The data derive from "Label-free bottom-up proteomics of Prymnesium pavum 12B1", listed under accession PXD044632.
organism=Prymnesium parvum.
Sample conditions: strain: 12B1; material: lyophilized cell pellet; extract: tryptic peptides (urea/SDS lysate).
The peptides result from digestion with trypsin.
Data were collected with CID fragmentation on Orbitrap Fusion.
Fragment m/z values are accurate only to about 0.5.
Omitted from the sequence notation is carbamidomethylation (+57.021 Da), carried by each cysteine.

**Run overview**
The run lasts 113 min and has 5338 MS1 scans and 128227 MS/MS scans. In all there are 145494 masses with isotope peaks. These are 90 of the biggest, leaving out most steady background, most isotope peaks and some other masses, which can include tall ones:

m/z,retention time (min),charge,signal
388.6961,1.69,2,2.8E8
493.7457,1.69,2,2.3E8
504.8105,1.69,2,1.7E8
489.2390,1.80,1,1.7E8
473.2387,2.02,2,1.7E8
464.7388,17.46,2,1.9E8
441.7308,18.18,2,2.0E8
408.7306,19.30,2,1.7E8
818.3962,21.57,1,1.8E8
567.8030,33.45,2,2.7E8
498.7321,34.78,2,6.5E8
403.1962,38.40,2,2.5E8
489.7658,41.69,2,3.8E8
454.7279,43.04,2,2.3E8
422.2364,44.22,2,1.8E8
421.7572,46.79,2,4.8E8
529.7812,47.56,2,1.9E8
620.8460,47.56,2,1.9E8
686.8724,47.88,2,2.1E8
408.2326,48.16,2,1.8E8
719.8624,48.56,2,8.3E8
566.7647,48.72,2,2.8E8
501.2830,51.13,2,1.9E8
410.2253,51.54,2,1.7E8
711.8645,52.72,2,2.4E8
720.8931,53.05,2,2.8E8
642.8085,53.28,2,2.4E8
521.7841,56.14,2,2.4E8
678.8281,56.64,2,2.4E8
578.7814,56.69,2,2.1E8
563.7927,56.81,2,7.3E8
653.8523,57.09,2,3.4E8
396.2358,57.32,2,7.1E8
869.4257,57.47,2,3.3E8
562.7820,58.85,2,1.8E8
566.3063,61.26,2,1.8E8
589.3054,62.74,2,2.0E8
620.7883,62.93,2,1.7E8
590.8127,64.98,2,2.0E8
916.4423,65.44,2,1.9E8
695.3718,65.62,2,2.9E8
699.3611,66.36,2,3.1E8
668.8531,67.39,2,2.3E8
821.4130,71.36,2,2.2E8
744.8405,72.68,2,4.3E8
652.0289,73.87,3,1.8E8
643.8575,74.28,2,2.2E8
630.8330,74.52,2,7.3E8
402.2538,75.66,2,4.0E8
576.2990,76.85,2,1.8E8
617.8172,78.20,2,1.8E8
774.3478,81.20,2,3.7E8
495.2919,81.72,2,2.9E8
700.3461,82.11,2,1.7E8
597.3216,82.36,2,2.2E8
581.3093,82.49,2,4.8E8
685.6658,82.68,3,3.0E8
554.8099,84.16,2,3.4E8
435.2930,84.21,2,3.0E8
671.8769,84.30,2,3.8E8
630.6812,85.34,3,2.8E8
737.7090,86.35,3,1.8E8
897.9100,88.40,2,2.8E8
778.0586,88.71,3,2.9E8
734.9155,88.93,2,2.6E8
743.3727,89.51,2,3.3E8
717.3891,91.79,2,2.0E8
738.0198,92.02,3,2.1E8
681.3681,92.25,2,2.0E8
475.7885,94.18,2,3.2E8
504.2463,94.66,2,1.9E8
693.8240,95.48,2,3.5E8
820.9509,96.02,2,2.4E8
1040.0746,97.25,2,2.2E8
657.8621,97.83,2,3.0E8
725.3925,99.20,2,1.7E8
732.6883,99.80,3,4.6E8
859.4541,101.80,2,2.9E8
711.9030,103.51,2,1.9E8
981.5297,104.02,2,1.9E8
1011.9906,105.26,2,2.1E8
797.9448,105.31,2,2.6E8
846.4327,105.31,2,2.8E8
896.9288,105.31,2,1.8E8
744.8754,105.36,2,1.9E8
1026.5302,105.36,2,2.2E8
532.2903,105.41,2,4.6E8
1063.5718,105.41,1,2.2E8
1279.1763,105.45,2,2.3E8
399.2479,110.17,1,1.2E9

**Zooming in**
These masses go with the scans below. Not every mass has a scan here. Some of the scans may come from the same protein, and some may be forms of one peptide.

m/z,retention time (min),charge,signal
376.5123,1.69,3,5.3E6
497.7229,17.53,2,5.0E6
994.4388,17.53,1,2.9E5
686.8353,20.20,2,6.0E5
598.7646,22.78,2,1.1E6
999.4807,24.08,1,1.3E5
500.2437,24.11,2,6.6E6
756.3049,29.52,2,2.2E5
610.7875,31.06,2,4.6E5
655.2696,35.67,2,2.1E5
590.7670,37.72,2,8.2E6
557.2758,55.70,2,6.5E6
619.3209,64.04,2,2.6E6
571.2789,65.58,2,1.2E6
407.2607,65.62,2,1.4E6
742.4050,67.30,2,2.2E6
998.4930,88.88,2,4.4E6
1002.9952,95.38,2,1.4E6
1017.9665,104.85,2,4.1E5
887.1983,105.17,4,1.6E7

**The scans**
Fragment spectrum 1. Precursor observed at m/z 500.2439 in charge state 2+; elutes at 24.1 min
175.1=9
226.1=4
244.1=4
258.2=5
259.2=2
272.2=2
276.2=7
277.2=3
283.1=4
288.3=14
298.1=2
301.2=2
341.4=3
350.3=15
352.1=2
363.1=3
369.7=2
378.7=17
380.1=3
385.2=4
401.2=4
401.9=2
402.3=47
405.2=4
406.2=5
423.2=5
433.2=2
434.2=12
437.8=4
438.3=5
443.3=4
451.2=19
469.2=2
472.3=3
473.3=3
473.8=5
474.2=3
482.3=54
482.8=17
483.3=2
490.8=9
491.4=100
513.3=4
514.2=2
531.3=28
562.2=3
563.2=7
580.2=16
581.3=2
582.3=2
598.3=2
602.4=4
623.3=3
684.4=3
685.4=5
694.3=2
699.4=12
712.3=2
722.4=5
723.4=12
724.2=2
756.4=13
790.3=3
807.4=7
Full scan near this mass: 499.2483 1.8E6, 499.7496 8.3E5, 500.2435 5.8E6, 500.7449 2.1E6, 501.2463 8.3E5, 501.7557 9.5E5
Putative peptide: ENGPAENLR
Est. probability: 0.99
From: Enoyl reductase (ER) domain-containing protein (AB1Y20_014474, A0AB34IGV4)
Peak annotations:
175.1,y1
288.3,y2
402.3,y3
531.3,y4
602.4,y5
699.4,y6
350.3,y6++
756.4,y7
378.7,y7++
244.1,b2
301.2,b3
469.2,b5
598.3,b6
385.2,y3-NH3
513.3,y4-H2O
226.1,b2-H2O
283.1,b3-H2O
380.1,b4-H2O
451.2,b5-H2O
580.2,b6-H2O
694.3,b7-H2O
807.4,b8-H2O
491.4,parent-H2O++

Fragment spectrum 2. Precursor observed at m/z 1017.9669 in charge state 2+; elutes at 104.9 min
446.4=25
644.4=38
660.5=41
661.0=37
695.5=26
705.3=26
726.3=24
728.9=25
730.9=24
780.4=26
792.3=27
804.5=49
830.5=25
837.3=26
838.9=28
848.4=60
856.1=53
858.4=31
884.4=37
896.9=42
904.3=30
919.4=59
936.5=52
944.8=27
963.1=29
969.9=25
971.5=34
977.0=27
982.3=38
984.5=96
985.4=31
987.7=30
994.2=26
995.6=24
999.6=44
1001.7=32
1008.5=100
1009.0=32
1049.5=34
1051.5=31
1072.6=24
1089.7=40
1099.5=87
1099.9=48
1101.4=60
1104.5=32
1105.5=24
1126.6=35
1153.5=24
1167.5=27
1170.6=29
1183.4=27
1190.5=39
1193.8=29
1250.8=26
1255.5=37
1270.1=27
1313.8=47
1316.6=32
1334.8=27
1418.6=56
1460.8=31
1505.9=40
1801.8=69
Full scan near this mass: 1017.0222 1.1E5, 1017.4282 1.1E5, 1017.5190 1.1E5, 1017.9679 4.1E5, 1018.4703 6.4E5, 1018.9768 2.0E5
Putative peptide: EIEGTSYEDYTSVDIVSK
Est. probability: 0.99
From: Enoyl reductase (ER) domain-containing protein (AB1Y20_014474, A0AB34IGV4)
Peak annotations:
446.4,y4
660.5,y6
848.4,y8
1126.6,y10
1255.5,y11
1418.6,y12
1505.9,y13
896.9,y16++
780.4,b7
1801.8,b16
830.5,y8-H2O
1009.0,parent-H2O++

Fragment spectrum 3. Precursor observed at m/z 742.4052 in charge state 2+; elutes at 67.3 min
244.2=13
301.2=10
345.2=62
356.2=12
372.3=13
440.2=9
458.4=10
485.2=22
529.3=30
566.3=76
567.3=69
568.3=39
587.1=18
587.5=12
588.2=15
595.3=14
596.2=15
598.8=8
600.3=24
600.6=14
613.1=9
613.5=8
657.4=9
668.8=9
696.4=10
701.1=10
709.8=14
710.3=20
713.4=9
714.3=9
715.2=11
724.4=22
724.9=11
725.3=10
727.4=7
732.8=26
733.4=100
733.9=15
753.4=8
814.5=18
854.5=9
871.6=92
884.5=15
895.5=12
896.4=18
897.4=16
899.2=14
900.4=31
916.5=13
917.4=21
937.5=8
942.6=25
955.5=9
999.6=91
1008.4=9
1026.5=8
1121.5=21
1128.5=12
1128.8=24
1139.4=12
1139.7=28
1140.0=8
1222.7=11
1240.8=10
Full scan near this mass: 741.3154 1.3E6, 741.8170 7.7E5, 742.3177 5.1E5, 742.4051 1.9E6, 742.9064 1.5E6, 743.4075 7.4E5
Putative peptide: IGGQEGAGTIAAITPK
Est. probability: 0.99
From: Enoyl reductase (ER) domain-containing protein (AB1Y20_014474, A0AB34IGV4)
Peak annotations:
244.2,y2
345.2,y3
458.4,y4
529.3,y5
600.3,y6
713.4,y7
814.5,y8
871.6,y9
942.6,y10
999.6,y11
657.4,y14++
356.2,b4
485.2,b5
613.5,b7
884.5,b10
955.5,b11
1026.5,b12
1139.7,b13
1240.8,b14
696.4,y7-NH3
595.3,b7-H2O
753.4,b9-H2O
937.5,b11-H2O
1121.5,b13-H2O
1222.7,b14-H2O
733.4,parent-H2O++

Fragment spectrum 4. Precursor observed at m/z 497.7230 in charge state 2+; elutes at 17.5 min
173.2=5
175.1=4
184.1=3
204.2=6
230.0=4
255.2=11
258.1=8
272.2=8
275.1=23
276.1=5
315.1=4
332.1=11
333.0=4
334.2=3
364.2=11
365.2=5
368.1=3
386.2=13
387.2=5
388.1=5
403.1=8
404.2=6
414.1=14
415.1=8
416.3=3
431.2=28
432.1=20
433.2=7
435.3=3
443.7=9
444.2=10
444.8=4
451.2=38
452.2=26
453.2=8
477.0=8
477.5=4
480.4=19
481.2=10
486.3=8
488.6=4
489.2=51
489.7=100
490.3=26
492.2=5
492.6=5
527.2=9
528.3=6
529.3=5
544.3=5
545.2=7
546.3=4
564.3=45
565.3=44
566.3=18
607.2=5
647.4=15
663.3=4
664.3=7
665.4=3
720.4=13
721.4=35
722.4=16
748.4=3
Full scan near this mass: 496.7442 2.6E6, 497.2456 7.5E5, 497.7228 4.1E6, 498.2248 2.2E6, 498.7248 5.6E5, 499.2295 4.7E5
Putative peptide: CNGVISCGK
Est. probability: 0.99
From: Enoyl reductase (ER) domain-containing protein (AB1Y20_014474, A0AB34IGV4)
Peak annotations:
204.2,y2
364.2,y3
451.2,y4
564.3,y5
663.3,y6
720.4,y7
275.1,b2
332.1,b3
431.2,b4
544.3,b5
258.1,b2-NH3
315.1,b3-NH3
414.1,b4-NH3
527.2,b5-NH3
403.1,a4

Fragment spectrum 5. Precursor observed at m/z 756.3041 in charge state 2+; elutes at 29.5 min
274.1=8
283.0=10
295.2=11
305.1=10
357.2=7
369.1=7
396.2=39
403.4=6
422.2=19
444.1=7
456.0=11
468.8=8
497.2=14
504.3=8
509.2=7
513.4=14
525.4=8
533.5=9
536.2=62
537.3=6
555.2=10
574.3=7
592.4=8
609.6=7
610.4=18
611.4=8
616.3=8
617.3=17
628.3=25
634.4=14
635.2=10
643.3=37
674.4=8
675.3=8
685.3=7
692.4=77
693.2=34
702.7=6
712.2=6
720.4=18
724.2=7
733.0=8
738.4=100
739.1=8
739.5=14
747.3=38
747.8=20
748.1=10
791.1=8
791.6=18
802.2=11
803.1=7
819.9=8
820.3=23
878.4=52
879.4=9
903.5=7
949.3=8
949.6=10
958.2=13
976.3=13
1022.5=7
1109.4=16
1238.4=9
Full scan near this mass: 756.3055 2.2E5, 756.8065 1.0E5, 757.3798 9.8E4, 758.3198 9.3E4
Putative peptide: TGDECASVGVNCDK
Est. probability: 0.99
From: Glycosyl hydrolase family 13 catalytic domain-containing protein (AB1Y20_019175, A0AB34JTC7)
Peak annotations:
422.2,y3
536.2,y4
635.2,y5
692.4,y6
396.2,y7++
878.4,y8
949.3,y9
1109.4,y10
555.2,y10++
1238.4,y11
274.1,b3
820.3,b8
976.3,b10
617.3,y5-H2O
674.4,y6-H2O
675.3,y6-NH3
802.2,b8-H2O
747.3,parent-H2O++
537.3,y4 iso1
693.2,y6 iso1
803.1,b8-H2O iso1
879.4,y8 iso1

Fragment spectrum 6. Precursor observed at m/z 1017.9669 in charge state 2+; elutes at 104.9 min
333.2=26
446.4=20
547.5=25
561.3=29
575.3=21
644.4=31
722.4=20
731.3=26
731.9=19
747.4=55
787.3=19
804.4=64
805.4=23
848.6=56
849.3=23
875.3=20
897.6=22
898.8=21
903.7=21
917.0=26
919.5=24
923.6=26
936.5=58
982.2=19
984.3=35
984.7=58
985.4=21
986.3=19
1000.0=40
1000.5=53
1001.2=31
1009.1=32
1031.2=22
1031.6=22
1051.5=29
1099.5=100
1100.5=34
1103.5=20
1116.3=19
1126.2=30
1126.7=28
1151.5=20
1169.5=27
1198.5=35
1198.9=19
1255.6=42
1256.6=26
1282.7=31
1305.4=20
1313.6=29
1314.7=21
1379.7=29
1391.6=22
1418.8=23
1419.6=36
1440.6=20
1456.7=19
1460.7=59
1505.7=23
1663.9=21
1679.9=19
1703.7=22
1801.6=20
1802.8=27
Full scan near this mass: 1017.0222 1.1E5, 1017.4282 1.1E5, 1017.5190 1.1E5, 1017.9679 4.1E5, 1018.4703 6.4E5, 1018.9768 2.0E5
The same precursor as scan 2 and at about the same time. Shared peaks include that scan's b16, y4, y8, y10, y11, y12 and y13.
Putative peptide: EIEGTSYEDYTSVDIVSK
Est. probability: 0.99
From: Enoyl reductase (ER) domain-containing protein (AB1Y20_014474, A0AB34IGV4)
Peak annotations:
333.2,y3
446.4,y4
561.3,y5
747.4,y7
848.6,y8
1126.7,y10
1255.6,y11
1418.8,y12
1505.7,y13
1663.9,y15
1801.6,b16
1169.5,b10-H2O
1456.7,b13-H2O
1009.1,parent-H2O++
1256.6,y11 iso1
1802.8,b16 iso1

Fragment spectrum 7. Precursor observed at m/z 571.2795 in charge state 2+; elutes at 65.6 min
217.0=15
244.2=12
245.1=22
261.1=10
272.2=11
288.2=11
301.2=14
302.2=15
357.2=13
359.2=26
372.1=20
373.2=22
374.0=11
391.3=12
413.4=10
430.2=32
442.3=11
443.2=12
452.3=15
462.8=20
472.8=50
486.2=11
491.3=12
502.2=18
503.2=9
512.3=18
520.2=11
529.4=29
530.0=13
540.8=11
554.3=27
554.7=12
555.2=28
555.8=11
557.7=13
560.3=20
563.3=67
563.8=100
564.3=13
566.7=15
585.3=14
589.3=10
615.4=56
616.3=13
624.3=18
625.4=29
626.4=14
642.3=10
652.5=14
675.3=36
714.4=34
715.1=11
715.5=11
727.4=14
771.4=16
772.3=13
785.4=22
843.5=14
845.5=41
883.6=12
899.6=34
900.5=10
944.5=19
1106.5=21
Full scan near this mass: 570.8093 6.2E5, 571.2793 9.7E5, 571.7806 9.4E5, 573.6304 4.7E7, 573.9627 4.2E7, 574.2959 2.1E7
Putative peptide: NGANSIPPESR
Est. probability: 0.50
Alternatives: something unlisted (prob. 0.50)
From: Uncharacterized protein (AB1Y20_001393, A0AB34IGB9), if the peptide is right
Peak annotations:
391.3,y3
585.3,y5
785.4,y7
899.6,y8
357.2,b4
245.1,y2-NH3
373.2,y3-H2O
900.5,y8 iso1

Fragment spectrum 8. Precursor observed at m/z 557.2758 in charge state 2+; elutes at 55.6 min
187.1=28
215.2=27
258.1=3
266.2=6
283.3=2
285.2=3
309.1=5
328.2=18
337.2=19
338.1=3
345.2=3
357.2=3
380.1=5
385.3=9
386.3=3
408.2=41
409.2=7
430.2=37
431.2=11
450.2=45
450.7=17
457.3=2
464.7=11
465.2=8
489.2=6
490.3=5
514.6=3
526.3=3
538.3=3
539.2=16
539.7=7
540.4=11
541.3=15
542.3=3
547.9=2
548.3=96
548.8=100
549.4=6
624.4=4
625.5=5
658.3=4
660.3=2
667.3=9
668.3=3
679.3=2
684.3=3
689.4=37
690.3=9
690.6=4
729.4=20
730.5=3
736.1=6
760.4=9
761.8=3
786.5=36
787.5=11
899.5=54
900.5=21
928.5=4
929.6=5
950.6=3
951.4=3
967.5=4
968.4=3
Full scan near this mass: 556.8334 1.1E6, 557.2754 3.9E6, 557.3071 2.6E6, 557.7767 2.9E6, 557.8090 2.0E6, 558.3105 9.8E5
Putative peptide: QGPAAMQPWK
Est. probability: 0.99
From: Enoyl reductase (ER) domain-containing protein (AB1Y20_014474, A0AB34IGV4)
Peak annotations:
430.2,y3
689.4,y5
760.4,y6
928.5,y8
464.7,y8++
283.3,b3
684.3,b7
967.5,b9
541.3,y4-NH3
266.2,b3-NH3
337.2,b4-NH3
408.2,b5-NH3
538.3,b6-H2O
539.2,b6-NH3
667.3,b7-NH3
950.6,b9-NH3
548.8,parent-H2O++
409.2,b5-NH3 iso1
431.2,y3 iso1
542.3,y4-NH3 iso1
668.3,b7-NH3 iso1
690.3,y5 iso1

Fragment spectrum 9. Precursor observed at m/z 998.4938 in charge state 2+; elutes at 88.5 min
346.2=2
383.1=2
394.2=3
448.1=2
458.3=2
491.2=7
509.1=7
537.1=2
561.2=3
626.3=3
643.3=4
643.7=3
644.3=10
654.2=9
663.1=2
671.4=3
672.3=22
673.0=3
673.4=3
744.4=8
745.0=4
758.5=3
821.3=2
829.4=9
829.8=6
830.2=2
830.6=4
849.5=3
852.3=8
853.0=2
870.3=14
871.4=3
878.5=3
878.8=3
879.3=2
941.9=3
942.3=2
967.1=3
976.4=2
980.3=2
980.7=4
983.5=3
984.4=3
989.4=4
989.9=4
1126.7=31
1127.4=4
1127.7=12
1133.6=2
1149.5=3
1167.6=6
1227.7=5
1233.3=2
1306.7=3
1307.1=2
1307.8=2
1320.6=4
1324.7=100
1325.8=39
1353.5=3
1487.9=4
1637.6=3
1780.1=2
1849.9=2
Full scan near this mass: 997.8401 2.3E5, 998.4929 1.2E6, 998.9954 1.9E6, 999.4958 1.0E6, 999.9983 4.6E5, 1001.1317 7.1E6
Putative peptide: YETDYPTPSIADGQVLVK
Est. probability: 0.99
From: Enoyl reductase (ER) domain-containing protein (AB1Y20_014474, A0AB34IGV4)
Peak annotations:
458.3,y4
758.5,y7
829.4,y8
1126.7,y11
1227.7,y12
1324.7,y13
663.1,y13++
1487.9,y14
744.4,y14++
394.2,b3
509.1,b4
672.3,b5
870.3,b7
1167.6,b10
1353.5,b12
1637.6,b15
1849.9,b17
626.3,y6-NH3
1306.7,y13-H2O
491.2,b4-H2O
654.2,b5-H2O
852.3,b7-H2O
1149.5,b10-H2O
644.3,a5
871.4,b7 iso1
1325.8,y13 iso1

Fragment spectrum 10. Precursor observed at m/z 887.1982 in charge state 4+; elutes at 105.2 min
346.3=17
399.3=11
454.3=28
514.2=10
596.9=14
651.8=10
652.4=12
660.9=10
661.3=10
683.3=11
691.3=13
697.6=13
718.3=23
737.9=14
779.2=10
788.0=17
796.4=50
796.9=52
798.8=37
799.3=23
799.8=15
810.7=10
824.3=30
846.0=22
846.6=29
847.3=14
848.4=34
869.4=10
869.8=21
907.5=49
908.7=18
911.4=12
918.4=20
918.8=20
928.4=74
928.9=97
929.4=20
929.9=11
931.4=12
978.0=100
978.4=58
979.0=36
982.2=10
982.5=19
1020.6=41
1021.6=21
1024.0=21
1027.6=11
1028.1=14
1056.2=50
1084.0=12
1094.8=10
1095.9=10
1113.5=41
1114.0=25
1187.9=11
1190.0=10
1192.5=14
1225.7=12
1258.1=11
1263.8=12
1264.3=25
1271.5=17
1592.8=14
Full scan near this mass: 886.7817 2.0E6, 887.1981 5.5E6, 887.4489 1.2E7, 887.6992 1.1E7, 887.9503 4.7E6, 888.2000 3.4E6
Putative peptide: VVVRPGDAIIGDQDGVVCVPAAVAQQVYDNAHGR
Est. probability: 0.99
From: Enoyl reductase (ER) domain-containing protein (AB1Y20_014474, A0AB34IGV4)
Peak annotations:
931.4,y8
798.8,y15++
848.4,y16++
928.9,y17++
978.0,y18++
1027.6,y19++
1056.2,y20++
1113.5,y21++
1263.8,y24++
918.4,y26+++
454.3,b4
907.5,b9
1020.6,b10
1192.5,b12
596.9,b12++
660.9,b13++
718.3,b14++
796.9,b16++
846.0,b17++
1024.0,b20++
908.7,b9 iso1
1021.6,b10 iso1

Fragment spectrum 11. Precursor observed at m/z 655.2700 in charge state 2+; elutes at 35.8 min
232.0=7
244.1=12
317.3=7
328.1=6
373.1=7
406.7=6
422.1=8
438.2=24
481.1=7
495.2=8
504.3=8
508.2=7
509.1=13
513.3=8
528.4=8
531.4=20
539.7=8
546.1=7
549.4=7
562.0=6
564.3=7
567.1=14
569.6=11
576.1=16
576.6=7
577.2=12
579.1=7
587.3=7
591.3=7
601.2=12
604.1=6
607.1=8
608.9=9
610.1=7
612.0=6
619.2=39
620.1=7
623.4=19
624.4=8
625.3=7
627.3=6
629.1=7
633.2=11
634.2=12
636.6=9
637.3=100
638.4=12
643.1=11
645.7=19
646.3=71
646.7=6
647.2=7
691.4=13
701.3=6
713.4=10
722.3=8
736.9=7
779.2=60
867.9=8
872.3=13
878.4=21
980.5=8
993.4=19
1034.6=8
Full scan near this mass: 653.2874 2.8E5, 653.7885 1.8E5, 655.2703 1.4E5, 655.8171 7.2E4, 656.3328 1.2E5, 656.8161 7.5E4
Putative peptide: GTSADVCPDMEK
Est. probability: 0.99
From: Uncharacterized protein (AB1Y20_013531, A0AB34IFT5)
Peak annotations:
619.2,y5
779.2,y6
878.4,y7
993.4,y8
576.1,y10++
317.3,b4
691.4,b7
504.3,y4-H2O
601.2,y5-H2O
513.3,b6-H2O
646.3,parent-H2O++
620.1,y5 iso1

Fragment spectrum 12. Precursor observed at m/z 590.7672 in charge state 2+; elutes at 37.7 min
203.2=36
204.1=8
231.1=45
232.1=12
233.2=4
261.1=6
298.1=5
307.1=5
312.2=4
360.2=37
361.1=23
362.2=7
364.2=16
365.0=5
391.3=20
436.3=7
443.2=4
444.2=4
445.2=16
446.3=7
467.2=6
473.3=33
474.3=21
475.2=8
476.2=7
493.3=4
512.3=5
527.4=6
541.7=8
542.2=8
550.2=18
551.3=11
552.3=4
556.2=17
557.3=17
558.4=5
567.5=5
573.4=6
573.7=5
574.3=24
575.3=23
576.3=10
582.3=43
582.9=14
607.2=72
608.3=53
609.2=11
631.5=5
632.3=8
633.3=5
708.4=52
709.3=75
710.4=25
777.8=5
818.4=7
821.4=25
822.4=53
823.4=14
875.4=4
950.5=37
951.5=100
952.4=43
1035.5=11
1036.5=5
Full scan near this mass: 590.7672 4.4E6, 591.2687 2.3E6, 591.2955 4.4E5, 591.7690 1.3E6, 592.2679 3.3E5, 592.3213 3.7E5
Putative peptide: VMEITGGEGCK
Est. probability: 0.99
From: Enoyl reductase (ER) domain-containing protein (AB1Y20_014474, A0AB34IGV4)
Peak annotations:
307.1,y2
364.2,y3
493.3,y4
550.2,y5
607.2,y6
708.4,y7
821.4,y8
950.5,y9
541.7,y10++
231.1,b2
360.2,b3
473.3,b4
574.3,b5
631.5,b6
556.2,b5-H2O
203.2,a2
445.2,a4
365.0,y3 iso1

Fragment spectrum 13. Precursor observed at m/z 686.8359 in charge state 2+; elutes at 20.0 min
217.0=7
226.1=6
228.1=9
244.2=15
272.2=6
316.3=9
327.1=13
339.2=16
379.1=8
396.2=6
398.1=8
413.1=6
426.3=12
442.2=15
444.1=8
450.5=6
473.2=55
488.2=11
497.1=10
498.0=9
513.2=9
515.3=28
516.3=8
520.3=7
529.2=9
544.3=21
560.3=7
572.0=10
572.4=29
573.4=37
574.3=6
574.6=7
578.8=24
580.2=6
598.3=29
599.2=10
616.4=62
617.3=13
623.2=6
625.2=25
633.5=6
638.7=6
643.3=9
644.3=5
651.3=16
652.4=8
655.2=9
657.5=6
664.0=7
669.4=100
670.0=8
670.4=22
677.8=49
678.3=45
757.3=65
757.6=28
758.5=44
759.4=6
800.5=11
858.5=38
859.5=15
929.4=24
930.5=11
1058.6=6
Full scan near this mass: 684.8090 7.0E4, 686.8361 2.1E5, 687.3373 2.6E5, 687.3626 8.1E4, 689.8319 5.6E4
Putative peptide: SEVQATPSPGQSGK
Est. probability: 0.99
From: Uncharacterized protein (AB1Y20_020700, A0AB34JUD1)
Peak annotations:
573.4,y6
757.3,y8
858.5,y9
929.4,y10
578.8,y12++
217.0,b2
316.3,b3
444.1,b4
515.3,b5
616.4,b6
800.5,b8
520.3,y11-H2O++
426.3,b4-H2O
598.3,b6-H2O
677.8,parent-H2O++
516.3,b5 iso1
574.3,y6 iso1
617.3,b6 iso1
859.5,y9 iso1
930.5,y10 iso1

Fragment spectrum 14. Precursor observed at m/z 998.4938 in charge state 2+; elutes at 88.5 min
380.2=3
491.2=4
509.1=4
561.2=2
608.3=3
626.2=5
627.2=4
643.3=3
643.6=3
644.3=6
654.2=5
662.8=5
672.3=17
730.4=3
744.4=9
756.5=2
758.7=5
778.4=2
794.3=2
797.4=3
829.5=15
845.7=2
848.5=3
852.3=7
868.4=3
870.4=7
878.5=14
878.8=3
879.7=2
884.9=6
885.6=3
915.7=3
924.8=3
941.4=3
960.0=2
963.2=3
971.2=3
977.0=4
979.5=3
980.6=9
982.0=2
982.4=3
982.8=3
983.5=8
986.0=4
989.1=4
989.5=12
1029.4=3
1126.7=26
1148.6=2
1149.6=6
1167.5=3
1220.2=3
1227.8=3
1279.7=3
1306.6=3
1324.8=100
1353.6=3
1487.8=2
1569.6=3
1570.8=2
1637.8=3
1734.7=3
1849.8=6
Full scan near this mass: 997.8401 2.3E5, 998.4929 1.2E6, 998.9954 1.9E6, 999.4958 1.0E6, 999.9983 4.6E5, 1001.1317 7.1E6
The same precursor as scan 9 and at about the same time. The peaks in common include that scan's b15, b17, y8, y11, y12, y13, y14 and y14++.
Putative peptide: YETDYPTPSIADGQVLVK
Est. probability: 0.99
From: Enoyl reductase (ER) domain-containing protein (AB1Y20_014474, A0AB34IGV4)
Peak annotations:
829.5,y8
1126.7,y11
1227.8,y12
1324.8,y13
1487.8,y14
744.4,y14++
509.1,b4
672.3,b5
870.4,b7
1167.5,b10
1353.6,b12
1637.8,b15
1849.8,b17
491.2,b4-H2O
654.2,b5-H2O
852.3,b7-H2O
1149.6,b10-H2O
644.3,a5
989.5,parent-H2O++

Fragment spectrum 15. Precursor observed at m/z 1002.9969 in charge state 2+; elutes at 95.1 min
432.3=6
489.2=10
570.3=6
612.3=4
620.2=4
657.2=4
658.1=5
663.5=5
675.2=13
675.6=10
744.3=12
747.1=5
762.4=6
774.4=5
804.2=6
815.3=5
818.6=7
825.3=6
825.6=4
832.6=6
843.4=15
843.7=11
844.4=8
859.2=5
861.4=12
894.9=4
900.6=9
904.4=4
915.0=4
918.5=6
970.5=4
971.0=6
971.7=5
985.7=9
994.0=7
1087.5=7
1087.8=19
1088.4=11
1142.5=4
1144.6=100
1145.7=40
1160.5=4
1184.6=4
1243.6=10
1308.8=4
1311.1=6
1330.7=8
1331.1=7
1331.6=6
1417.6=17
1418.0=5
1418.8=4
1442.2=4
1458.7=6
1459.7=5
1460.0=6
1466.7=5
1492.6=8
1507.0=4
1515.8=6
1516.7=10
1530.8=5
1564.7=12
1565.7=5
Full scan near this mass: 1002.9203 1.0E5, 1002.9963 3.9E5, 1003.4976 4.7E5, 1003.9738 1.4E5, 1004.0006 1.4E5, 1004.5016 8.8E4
Putative peptide: EVLVM[+15.9949]SSVGPWESVGGDIK
Est. probability: 0.99
From: Enoyl reductase (ER) domain-containing protein (AB1Y20_014474, A0AB34IGV4)
Peak annotations:
432.3,y4
489.2,y5
804.2,y8
1087.8,y10
1144.6,y11
1243.6,y12
1564.7,y15
832.6,y16++
762.4,b7
861.4,b8
918.5,b9
1516.7,b14
744.3,b7-H2O
843.4,b8-H2O
900.6,b9-H2O
675.2,b6 or y7
1330.7,y13 or b12
1417.6,y14 or b13
994.0,parent-H2O++
1145.7,y11 iso1
1565.7,y15 iso1

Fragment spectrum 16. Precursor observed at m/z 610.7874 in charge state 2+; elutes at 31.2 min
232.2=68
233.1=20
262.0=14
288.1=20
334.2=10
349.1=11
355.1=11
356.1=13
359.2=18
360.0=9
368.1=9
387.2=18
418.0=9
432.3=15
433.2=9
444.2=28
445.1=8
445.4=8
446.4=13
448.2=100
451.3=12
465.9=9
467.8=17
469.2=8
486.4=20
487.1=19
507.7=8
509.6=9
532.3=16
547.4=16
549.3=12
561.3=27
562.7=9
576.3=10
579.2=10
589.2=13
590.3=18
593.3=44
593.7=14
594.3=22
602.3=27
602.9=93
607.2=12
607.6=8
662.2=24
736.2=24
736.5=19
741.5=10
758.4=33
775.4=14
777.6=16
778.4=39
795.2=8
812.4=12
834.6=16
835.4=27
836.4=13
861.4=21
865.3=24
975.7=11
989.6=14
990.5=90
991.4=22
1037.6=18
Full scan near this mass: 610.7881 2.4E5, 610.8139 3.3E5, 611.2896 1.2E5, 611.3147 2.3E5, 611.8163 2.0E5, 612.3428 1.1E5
Putative peptide: no confident match

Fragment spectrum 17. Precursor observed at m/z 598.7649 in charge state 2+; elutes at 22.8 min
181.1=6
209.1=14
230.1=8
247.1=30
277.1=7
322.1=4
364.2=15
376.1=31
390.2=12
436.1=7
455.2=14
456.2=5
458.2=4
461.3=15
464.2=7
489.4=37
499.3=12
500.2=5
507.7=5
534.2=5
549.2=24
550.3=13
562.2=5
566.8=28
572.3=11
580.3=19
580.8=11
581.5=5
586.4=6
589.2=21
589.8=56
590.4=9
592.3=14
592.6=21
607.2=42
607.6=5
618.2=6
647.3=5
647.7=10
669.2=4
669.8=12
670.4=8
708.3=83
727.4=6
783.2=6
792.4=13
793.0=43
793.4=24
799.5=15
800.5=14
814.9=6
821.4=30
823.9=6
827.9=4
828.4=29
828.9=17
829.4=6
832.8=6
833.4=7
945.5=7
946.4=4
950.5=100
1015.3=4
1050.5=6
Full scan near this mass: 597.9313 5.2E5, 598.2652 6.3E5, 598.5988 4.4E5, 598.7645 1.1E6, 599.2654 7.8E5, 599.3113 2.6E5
Compared with scan 12, the neutral mass is about 16.00 Da heavier. The peaks in common include that scan's y3, y5, y6, y7, y8 and y9. Shifted by that mass, divided by the ion's charge: scan 12's b2 to 247.1, b3 to 376.1, b4 to 489.4, b6 to 647.3, y10++ to 549.2.
Putative peptide: VM[+15.9949]EITGGEGCK
Est. probability: 0.99
From: Enoyl reductase (ER) domain-containing protein (AB1Y20_014474, A0AB34IGV4)
Peak annotations:
364.2,y3
550.3,y5
607.2,y6
708.3,y7
821.4,y8
950.5,y9
549.2,y10++
247.1,b2
376.1,b3
489.4,b4
647.3,b6
833.4,b8
1050.5,b10
572.3,b5-H2O
461.3,a4
589.8,parent-H2O++

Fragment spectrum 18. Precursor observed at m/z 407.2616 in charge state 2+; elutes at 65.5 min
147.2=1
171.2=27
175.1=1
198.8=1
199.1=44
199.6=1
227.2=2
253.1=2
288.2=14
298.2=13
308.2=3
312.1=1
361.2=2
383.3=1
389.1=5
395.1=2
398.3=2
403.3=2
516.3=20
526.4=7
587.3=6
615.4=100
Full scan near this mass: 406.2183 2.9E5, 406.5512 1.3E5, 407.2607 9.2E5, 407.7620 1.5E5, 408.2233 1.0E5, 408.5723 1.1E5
Putative peptide: VVVLDIR
Est. probability: 0.90
From: Uncharacterized protein (AB1Y20_012623, A0AB34IJX4)
Peak annotations:
175.1,y1
288.2,y2
403.3,y3
516.3,y4
615.4,y5
308.2,y5++
199.1,b2
298.2,b3
526.4,b5
171.2,a2

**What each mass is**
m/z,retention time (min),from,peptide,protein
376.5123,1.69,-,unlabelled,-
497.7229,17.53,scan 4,CNGVISCGK,Enoyl reductase (ER) domain-containing protein (A0AB34IGV4)
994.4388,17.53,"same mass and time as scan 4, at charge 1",CNGVISCGK,Enoyl reductase (ER) domain-containing protein (A0AB34IGV4)
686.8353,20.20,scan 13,SEVQATPSPGQSGK,Uncharacterized protein (A0AB34JUD1)
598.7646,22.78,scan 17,VM[+15.9949]EITGGEGCK,Enoyl reductase (ER) domain-containing protein (A0AB34IGV4)
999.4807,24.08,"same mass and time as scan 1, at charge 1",ENGPAENLR,Enoyl reductase (ER) domain-containing protein (A0AB34IGV4)
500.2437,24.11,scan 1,ENGPAENLR,Enoyl reductase (ER) domain-containing protein (A0AB34IGV4)
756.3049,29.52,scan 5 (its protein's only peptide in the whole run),TGDECASVGVNCDK,Glycosyl hydrolase family 13 catalytic domain-containing protein (A0AB34JTC7) (rests on one peptide)
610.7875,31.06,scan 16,unlabelled,-
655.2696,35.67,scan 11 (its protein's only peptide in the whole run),GTSADVCPDMEK,Uncharacterized protein (A0AB34IFT5) (rests on one peptide)
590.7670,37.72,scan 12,VMEITGGEGCK,Enoyl reductase (ER) domain-containing protein (A0AB34IGV4)
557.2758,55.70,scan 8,QGPAAMQPWK,Enoyl reductase (ER) domain-containing protein (A0AB34IGV4)
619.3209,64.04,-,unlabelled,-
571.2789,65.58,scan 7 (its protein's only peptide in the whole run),NGANSIPPESR (only a guess),"Uncharacterized protein (A0AB34IGB9), if the peptide is right (rests on one peptide)"
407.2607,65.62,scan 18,VVVLDIR,Uncharacterized protein (A0AB34IJX4)
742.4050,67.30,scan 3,IGGQEGAGTIAAITPK,Enoyl reductase (ER) domain-containing protein (A0AB34IGV4)
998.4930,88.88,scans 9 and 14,YETDYPTPSIADGQVLVK,Enoyl reductase (ER) domain-containing protein (A0AB34IGV4)
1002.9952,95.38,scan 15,EVLVM[+15.9949]SSVGPWESVGGDIK,Enoyl reductase (ER) domain-containing protein (A0AB34IGV4)
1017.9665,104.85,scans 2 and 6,EIEGTSYEDYTSVDIVSK,Enoyl reductase (ER) domain-containing protein (A0AB34IGV4)
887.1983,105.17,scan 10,VVVRPGDAIIGDQDGVVCVPAAVAQQVYDNAHGR,Enoyl reductase (ER) domain-containing protein (A0AB34IGV4)

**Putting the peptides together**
- Scans 1, 2, 3, 4, 6, 8, 9, 10, 12, 14, 15 and 17: 9 peptides of Enoyl reductase (ER) domain-containing protein (AB1Y20_014474, A0AB34IGV4). These scans cover residues 115-133, 173-225, 302-328, 358-373 and 493-521 of its 634 residues.